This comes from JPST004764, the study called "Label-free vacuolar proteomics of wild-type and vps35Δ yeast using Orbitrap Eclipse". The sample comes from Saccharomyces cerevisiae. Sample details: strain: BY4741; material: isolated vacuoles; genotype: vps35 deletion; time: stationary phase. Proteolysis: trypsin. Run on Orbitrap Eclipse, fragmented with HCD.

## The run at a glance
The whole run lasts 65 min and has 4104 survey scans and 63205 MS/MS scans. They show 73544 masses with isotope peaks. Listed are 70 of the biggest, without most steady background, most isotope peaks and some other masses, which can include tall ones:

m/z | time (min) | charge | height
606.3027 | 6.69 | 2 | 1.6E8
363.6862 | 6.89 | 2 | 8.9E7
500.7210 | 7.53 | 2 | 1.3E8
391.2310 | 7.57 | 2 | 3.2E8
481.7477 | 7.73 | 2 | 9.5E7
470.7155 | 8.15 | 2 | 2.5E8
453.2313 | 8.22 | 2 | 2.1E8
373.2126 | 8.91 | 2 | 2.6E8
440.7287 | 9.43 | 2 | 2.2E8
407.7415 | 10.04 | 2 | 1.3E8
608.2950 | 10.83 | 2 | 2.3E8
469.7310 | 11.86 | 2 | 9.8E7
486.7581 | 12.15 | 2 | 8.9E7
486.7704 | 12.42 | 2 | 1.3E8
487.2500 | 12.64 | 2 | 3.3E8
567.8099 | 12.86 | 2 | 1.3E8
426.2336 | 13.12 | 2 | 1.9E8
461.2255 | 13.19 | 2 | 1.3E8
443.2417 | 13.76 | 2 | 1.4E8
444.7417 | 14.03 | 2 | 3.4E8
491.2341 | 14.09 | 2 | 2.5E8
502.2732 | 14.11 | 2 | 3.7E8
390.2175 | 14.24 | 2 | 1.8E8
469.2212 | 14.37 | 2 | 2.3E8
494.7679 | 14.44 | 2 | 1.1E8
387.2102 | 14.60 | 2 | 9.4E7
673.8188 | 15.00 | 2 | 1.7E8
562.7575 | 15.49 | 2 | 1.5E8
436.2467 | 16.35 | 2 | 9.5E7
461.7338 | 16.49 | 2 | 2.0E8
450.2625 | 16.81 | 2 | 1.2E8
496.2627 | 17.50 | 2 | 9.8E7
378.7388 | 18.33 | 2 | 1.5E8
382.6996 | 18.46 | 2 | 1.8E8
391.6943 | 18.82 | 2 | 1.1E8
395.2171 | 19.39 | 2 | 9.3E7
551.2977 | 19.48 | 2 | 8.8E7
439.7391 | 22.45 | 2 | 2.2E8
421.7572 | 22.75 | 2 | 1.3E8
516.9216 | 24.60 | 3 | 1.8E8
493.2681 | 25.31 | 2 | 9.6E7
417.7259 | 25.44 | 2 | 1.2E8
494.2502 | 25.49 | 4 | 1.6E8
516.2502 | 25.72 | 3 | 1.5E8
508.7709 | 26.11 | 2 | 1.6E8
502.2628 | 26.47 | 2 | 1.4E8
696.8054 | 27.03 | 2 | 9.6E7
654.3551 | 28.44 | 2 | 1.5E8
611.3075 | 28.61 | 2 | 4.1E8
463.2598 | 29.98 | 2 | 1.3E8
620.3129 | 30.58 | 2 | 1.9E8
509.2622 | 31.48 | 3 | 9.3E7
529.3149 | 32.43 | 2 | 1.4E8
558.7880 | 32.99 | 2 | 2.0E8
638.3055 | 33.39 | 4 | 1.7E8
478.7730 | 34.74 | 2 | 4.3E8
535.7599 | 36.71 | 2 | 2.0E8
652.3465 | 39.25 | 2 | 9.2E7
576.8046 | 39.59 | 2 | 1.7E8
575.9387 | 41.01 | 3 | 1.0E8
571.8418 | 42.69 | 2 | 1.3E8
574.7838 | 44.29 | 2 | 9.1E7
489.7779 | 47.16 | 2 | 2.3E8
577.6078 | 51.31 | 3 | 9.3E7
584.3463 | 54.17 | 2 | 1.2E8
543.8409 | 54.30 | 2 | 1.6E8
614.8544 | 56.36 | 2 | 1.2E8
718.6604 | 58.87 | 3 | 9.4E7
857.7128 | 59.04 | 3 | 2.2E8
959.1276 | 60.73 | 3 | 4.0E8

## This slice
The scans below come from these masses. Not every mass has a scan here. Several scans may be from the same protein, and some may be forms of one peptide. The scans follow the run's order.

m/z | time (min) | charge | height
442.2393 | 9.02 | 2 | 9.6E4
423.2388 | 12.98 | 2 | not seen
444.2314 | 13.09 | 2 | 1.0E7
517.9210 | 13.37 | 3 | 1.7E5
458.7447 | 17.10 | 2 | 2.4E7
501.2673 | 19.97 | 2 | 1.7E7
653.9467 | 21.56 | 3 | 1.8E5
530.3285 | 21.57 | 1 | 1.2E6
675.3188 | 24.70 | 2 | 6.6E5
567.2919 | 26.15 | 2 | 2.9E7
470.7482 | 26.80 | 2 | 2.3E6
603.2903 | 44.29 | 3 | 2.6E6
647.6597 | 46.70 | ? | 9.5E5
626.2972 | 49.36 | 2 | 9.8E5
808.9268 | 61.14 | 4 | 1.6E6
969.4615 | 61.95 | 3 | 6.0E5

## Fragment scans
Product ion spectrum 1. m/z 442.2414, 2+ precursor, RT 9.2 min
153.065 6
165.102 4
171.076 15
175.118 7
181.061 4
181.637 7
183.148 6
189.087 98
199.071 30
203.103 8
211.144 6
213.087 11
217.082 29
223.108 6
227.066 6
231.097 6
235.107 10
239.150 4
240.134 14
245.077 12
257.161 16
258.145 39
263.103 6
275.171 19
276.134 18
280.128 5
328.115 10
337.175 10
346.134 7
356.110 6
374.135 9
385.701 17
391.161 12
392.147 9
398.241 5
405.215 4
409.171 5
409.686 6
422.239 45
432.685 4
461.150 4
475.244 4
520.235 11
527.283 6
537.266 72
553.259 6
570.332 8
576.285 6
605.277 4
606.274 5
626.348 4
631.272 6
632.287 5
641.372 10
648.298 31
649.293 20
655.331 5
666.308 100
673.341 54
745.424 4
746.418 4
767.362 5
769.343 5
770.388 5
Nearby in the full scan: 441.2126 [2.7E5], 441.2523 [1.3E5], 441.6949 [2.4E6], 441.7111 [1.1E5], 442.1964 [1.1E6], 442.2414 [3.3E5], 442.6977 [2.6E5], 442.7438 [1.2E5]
Potential peptides: {"LPPTYHR": "probable, 90%"}
Interpreted peaks: y5+ 673.341 | y6++ 385.701 | y5++ 337.175 | y1+ 175.118 | a2+ 183.148 | y4+ 576.285 | b2+ 211.144 | y6+ 770.388 | y5-H2O+ 655.331 | y3+ 475.244

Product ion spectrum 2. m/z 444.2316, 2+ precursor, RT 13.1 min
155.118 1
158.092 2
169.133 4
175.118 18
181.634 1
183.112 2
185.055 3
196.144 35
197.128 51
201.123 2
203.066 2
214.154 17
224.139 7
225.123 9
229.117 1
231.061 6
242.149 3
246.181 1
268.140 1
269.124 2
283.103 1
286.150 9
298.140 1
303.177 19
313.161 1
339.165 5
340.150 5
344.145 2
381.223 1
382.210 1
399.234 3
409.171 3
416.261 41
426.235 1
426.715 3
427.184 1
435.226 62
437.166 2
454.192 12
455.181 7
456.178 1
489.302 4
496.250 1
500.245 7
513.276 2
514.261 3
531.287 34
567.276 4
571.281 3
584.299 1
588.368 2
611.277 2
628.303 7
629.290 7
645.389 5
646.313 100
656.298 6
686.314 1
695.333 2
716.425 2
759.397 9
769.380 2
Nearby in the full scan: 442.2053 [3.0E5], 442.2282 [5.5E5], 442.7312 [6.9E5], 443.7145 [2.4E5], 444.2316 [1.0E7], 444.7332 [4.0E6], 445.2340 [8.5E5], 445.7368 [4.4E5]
Potential peptides: {"QIDDLQR": "secure, 99%"}
Interpreted peaks: y5+ 646.313 | precursor-H2O++ 435.226 | y3+ 416.261 | y4+ 531.287 | y2+ 303.177 | y1+ 175.118 | a2+ 214.154 | b4-H2O+ 454.192 | y6+ 759.397 | y2-NH3+ 286.150 | b2-NH3+ 225.123 | y5-H2O+ 628.303 | b4-NH3+ 455.181 | y5-NH3+ 629.290 | b2-H2O+ 224.139 | int DD 231.061 | b3-NH3+ 340.150 | b3-H2O+ 339.165 | b5-H2O+ 567.276 | y3-NH3+ 399.234 | y4-NH3+ 514.261 | b2+ 242.149 | int DD-CO 203.066 | b6-H2O+ 695.333 | y4-H2O+ 513.276 | int IDD 344.145 | y1-NH3+ 158.092 | int ID-CO 201.123 | int ID 229.117
Another precursor seems to contribute: GDAGVSGVVK, charge 2, m/z 444.74; its peaks: y2+ 246.181 | y5+ 489.302 | y6+ 588.368 | y7+ 645.389 | y8+ 716.425

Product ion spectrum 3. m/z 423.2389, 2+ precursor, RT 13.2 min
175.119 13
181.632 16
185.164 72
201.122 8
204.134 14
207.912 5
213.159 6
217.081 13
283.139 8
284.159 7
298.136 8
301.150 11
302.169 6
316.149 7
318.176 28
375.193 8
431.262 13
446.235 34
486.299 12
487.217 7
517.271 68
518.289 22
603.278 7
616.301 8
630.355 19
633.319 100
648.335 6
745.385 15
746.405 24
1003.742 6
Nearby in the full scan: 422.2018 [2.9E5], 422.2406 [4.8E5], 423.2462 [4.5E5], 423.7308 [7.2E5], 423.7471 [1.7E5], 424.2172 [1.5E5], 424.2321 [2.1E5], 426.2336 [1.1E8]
Potential peptides: {"VIDSLNGK": "secure, 99%"}
Interpreted peaks: y6+ 633.319 | a2+ 185.164 | y3+ 318.176 | y7+ 746.405 | y5+ 518.289 | y2+ 204.134 | y4+ 431.262 | y3-NH3+ 301.150 | y6-NH3+ 616.301 | int SL 201.122 | int IDS 316.149 | b2+ 213.159

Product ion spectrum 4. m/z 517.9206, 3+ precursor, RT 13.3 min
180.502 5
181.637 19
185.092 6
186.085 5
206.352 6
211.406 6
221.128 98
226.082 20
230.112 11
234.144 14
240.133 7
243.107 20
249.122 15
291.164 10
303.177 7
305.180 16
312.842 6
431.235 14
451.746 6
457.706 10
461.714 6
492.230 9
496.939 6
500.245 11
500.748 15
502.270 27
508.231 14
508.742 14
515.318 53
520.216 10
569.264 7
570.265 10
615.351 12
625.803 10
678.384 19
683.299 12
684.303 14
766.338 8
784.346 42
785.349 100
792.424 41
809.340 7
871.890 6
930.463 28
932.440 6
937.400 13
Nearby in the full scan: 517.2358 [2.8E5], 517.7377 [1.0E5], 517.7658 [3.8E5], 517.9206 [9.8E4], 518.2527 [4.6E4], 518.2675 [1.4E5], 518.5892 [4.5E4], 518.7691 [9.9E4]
Potential peptides: {"GNIEHEEQIAQQR": "probable, 85%"}
Interpreted peaks: y4+ 502.270 | y3+ 431.235 | b8+ 937.400 | y5+ 615.351 | y2+ 303.177 | b7+ 809.340

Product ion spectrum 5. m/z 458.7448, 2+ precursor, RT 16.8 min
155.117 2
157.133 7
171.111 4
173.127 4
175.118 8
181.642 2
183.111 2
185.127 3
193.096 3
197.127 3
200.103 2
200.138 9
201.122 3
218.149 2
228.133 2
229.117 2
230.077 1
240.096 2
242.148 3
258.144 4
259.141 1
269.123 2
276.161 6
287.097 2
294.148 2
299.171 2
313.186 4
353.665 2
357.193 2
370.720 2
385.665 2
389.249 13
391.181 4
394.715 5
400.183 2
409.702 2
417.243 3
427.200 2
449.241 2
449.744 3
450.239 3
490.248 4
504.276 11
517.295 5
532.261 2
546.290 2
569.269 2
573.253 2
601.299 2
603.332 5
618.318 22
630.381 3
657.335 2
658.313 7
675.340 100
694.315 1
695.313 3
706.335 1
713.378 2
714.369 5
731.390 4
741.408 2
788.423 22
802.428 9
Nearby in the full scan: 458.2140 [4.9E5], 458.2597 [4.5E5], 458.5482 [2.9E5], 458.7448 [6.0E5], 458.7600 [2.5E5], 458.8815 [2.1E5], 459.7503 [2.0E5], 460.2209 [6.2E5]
Potential peptides: {"GALGNDLTR": "secure, 99%"}
Interpreted peaks: y6+ 675.340 | y5+ 618.318 | y7+ 788.423 | y3+ 389.249 | y4+ 504.276 | y1+ 175.118 | int AL-CO 157.133 | y6-NH3+ 658.313 | y7++ 394.715 | int LG 171.111 | int AL 185.127 | b3+ 242.148 | precursor-H2O++ 449.744 | int DL-CO 201.122 | int GND 287.097 | int DL 229.117 | int LGND 400.183 | y6-H2O+ 657.335 | b4+ 299.171 | int ND 230.077 | y2-NH3+ 259.141

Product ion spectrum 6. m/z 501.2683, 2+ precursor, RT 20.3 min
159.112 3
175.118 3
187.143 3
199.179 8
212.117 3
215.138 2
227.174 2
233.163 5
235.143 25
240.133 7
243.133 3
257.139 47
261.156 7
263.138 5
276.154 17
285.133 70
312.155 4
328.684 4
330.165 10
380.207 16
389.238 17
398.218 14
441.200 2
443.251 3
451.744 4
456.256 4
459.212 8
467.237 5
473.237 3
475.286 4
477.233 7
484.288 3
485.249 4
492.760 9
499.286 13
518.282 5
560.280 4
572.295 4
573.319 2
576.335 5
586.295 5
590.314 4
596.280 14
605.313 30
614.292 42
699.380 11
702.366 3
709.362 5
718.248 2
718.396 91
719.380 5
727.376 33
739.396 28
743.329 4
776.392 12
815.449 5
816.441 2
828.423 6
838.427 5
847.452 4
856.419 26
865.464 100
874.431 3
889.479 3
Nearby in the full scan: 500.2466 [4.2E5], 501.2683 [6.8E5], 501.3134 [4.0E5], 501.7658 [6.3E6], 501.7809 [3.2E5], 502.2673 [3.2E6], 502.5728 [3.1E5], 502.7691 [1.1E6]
Potential peptides: {"YVYTTLNK": "probable, 90%"}
Interpreted peaks: y6+ 739.396 | a2+ 235.143 | y2+ 261.156 | b2+ 263.138 | y5+ 576.335 | y4+ 475.286

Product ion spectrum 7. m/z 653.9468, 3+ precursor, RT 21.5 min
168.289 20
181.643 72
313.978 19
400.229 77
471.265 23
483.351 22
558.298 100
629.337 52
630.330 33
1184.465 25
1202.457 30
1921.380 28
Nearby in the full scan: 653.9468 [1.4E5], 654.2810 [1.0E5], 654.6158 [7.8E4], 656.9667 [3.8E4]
Potential peptides: {"GFITHGDDEDDEASAPGAR": "probable, 90%"}
Interpreted peaks: y6+ 558.298 | y4+ 400.229 | y7+ 629.337 | b11+ 1202.457 | y5+ 471.265

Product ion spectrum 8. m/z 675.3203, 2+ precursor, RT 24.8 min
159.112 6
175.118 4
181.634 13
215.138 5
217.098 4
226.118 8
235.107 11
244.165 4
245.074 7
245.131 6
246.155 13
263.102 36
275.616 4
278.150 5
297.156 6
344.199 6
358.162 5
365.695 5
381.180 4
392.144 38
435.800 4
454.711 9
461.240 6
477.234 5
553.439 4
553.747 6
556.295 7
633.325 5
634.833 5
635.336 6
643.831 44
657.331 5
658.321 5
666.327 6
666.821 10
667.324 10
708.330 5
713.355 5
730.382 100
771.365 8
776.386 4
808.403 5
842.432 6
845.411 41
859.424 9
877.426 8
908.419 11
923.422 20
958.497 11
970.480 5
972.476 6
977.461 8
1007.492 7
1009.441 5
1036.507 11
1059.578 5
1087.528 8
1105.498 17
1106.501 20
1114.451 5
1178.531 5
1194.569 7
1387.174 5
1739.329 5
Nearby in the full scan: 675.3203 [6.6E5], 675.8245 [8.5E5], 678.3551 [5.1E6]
Potential peptides: {"FDEIDPTTQQR": "secure, 99%"}
Interpreted peaks: y6+ 730.382 | y7+ 845.411 | b3+ 392.144 | b2+ 263.102 | y8+ 958.497 | a2+ 235.107 | y9+ 1087.528 | int DEI 358.162 | y5+ 633.325 | y6-NH3+ 713.355 | y6++ 365.695 | y1+ 175.118

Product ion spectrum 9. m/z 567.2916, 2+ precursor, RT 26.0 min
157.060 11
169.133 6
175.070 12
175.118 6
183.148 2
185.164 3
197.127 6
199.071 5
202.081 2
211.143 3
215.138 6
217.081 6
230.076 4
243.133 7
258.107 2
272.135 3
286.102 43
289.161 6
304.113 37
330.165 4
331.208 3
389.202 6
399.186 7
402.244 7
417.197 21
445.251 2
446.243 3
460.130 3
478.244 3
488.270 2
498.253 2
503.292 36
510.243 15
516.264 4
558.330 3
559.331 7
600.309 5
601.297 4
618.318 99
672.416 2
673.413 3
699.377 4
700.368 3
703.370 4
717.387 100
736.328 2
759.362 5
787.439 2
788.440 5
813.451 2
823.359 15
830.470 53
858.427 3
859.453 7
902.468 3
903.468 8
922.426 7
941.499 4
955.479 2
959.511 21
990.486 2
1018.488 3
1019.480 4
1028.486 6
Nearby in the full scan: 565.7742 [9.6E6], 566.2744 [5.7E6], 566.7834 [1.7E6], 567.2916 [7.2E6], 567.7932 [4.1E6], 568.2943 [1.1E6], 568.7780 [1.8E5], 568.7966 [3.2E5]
Potential peptides: {"SSELVDTLNR": "secure, 99%"}
Interpreted peaks: y6+ 717.387 | y5+ 618.318 | y7+ 830.470 | b3-H2O+ 286.102 | b3+ 304.113 | y4+ 503.292 | b4+ 417.197 | y8+ 959.511 | b2+ 175.070 | b2-H2O+ 157.060 | b4-H2O+ 399.186 | int EL 243.133 | y3+ 402.244 | y1+ 175.118 | a4+ 389.202 | int TL-H2O 197.127 | y2+ 289.161 | int TL 215.138 | int SE 217.081 | y5-H2O+ 600.309 | int SE-H2O 199.071 | y6-H2O+ 699.377 | y5-NH3+ 601.297 | int SEL 330.165 | y8-H2O+ 941.499 | b5+ 516.264 | y2-NH3+ 272.135 | b5-H2O+ 498.253 | a5+ 488.270 | y7-NH3+ 813.451
Another precursor seems to contribute: NDDDIINGVR, charge 2, m/z 565.77; its peaks: b2+ 230.076 | y3+ 331.208 | y4+ 445.251 | b4+ 460.130 | y5+ 558.330

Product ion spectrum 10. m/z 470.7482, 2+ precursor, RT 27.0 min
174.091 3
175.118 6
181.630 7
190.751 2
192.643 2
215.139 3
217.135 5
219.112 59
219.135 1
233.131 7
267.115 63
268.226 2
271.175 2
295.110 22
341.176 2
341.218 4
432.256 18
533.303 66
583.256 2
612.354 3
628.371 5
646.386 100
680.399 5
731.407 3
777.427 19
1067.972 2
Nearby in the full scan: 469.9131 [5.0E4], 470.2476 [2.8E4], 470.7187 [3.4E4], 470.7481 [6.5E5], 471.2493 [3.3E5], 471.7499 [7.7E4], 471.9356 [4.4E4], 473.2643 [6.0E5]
Potential peptides: {"YMITGSIR": "secure, 99%"}
Interpreted peaks: y6+ 646.386 | y5+ 533.303 | a2+ 267.115 | b2+ 295.110 | y7+ 777.427 | y4+ 432.256 | y1+ 175.118 | y6-H2O+ 628.371 | int IT 215.139 | y2-NH3+ 271.175

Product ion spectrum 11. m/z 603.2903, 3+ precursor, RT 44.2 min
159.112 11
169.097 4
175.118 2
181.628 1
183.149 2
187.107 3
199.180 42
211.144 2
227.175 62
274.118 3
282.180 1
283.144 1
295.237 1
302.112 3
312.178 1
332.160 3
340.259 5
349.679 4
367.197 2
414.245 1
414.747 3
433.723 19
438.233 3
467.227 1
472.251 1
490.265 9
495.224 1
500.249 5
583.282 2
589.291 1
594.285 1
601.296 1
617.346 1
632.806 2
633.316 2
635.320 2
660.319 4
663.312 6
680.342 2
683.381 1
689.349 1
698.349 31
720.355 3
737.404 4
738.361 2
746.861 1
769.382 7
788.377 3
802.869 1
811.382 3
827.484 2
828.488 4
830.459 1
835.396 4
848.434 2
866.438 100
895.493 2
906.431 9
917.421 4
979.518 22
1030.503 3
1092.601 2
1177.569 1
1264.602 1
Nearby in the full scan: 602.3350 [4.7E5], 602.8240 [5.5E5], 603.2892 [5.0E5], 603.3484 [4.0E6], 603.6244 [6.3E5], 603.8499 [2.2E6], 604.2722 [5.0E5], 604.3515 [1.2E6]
Potential peptides: {"SVEDLSFLEQGYQHR": "probable, 90%"}
Interpreted peaks: a2+ 159.112 | y7+ 917.421 | b2-H2O+ 169.097 | y5+ 660.319 | y8+ 1030.503 | b2+ 187.107 | y6+ 788.377 | y13++ 811.382 | y1+ 175.118 | y11-H2O++ 680.342 | y10++ 632.806 | y10+ 1264.602 | y9+ 1177.569 | y9++ 589.291 | y13-NH3++ 802.869 | y2+ 312.178 | y11++ 689.349 | y12++ 746.861

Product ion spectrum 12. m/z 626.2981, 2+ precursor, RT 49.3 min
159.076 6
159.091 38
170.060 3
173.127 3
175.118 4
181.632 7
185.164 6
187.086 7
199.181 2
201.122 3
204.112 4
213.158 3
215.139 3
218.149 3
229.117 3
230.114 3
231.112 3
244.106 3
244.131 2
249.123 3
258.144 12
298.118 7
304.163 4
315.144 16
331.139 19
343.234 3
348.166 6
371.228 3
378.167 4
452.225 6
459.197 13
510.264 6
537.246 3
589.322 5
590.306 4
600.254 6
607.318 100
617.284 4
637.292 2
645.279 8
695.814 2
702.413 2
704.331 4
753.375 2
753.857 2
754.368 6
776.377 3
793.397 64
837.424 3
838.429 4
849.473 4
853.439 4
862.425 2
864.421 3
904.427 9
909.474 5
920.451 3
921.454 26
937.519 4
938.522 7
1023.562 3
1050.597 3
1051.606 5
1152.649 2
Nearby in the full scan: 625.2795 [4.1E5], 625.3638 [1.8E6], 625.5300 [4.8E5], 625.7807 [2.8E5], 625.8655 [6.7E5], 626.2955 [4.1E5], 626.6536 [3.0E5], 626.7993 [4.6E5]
Potential peptides: {"SGWQWPSTFR": "secure, 99%"}
Interpreted peaks: y5+ 607.318 | y6+ 793.397 | imm(W) 159.091 | y7+ 921.454 | b3+ 331.139 | int WQ 315.144 | b4+ 459.197 | y7-NH3+ 904.427 | b5+ 645.279 | y7-H2O++ 452.225 | y4+ 510.264 | y1+ 175.118 | a5+ 617.284 | y5++ 304.163 | int TF-H2O 231.112 | y6-NH3+ 776.377 | int GW 244.106 | int TF 249.123

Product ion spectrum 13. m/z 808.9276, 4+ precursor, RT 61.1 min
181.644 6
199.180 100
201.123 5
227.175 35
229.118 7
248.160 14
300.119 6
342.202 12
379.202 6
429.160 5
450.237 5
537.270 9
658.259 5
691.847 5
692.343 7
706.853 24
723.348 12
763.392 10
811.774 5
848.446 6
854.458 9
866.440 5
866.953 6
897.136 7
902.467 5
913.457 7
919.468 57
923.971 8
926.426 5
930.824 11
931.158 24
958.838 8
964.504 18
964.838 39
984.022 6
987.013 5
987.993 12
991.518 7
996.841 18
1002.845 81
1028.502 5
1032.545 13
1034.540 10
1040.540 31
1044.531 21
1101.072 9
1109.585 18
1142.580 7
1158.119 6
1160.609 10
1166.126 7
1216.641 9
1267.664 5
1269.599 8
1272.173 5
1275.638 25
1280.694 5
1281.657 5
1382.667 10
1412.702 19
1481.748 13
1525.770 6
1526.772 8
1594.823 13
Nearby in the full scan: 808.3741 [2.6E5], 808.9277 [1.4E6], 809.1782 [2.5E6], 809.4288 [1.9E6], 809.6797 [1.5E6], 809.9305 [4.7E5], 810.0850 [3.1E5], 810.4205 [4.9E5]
Potential peptides: {"ILDTTEQTLHTELLVIHDQLPVWSAMTK": "secure, 99%"}
Interpreted peaks: a2+ 199.180 | y26+++ 1002.845 | y8+ 919.468 | y25+++ isotope 964.838 | b2+ 227.175 | y27+++ 1040.540 | y11+ 1275.638 | y12++ 706.853 | y24+++ isotope 931.158 | y12+ 1412.702 | y19++ 1109.585 | y25+++ 964.504 | y2+ 248.160 | y9+ 1032.545 | y6+ 723.348 | b3+ 342.202 | y24+++ 930.824 | y13++ 763.392 | b12+ 1382.667 | y10+ 1160.609 | y5+ 537.270 | y21++ 1216.641 | b15++ 854.458 | b19++ 1101.072 | y13+ isotope 1526.772 | y23+++ 897.136 | y20++ 1166.126 | int LD 229.118 | b12++ isotope 692.343 | y13+ 1525.770 | y3+ 379.202 | int LD-CO 201.123 | y4+ 450.237 | b12++ 691.847 | y22-NH3++ 1272.173

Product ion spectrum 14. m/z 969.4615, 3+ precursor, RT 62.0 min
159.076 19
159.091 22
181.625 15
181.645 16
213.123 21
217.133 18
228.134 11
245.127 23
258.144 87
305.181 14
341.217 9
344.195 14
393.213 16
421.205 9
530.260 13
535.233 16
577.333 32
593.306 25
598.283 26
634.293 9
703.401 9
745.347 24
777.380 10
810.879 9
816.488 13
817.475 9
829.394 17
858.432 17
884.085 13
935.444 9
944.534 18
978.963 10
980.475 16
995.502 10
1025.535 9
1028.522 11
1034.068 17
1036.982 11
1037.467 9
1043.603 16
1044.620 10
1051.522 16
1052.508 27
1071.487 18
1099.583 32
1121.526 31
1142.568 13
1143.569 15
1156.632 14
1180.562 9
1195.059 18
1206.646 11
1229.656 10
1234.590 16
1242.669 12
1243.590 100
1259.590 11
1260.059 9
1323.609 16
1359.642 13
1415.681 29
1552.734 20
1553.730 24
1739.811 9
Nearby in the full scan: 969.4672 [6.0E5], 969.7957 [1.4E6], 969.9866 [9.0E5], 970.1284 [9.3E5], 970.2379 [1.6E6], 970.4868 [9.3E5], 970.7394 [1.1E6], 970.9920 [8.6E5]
Potential peptides: {"TGVYPFGLDFAWHGTDNGLLFSNSYK": "secure, 99%"}
Interpreted peaks: y22++ 1243.590 | b3+ 258.144 | y20++ 1121.526 | y13+ 1415.681 | y5+ 598.283 | y14+ isotope 1553.730 | y6+ 745.347 | imm(W) 159.091 | y14+ 1552.734 | b2+ 159.076 | y21++ 1195.059 | y7+ 858.432 | a4+ 393.213 | y22-H2O++ 1234.590 | y10+ isotope 1143.569 | int PFGLD 530.260 | y10+ 1142.568 | y17++ 978.963 | b4+ 421.205

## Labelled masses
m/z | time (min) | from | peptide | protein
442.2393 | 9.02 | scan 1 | LPPTYHR | STV1
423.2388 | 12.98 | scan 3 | VIDSLNGK | STV1
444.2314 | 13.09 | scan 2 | QIDDLQR | STV1
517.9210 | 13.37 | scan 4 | GNIEHEEQIAQQR | STV1
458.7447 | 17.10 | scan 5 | GALGNDLTR | STV1
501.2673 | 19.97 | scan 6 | YVYTTLNK | STV1
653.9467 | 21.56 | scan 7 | GFITHGDDEDDEASAPGAR | SPT5
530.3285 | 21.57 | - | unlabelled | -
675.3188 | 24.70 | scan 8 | FDEIDPTTQQR | SPT5
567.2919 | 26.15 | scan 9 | SSELVDTLNR | STV1
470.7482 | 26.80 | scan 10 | YMITGSIR | STV1
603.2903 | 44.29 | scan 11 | SVEDLSFLEQGYQHR | STV1
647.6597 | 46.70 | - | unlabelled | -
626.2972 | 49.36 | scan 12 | SGWQWPSTFR | STV1
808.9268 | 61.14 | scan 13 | ILDTTEQTLHTELLVIHDQLPVWSAMTK | STV1
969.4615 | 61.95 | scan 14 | TGVYPFGLDFAWHGTDNGLLFSNSYK | STV1

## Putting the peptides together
- Scans 1, 2, 3, 4, 5, 6, 9, 10, 11, 12, 13 and 14: 12 peptides of V-type proton ATPase subunit a, Golgi isoform (STV1, P37296). These scans cover residues 212-220, 223-245, 303-310, 318-362, 366-373, 422-428, 538-547, 557-582 and 721-733 of its 890 residues.
- Scans 7 and 8: 2 peptides of Transcription elongation factor SPT5 (SPT5, P27692). These scans cover residues 206-224 and 425-435 of its 1063 residues.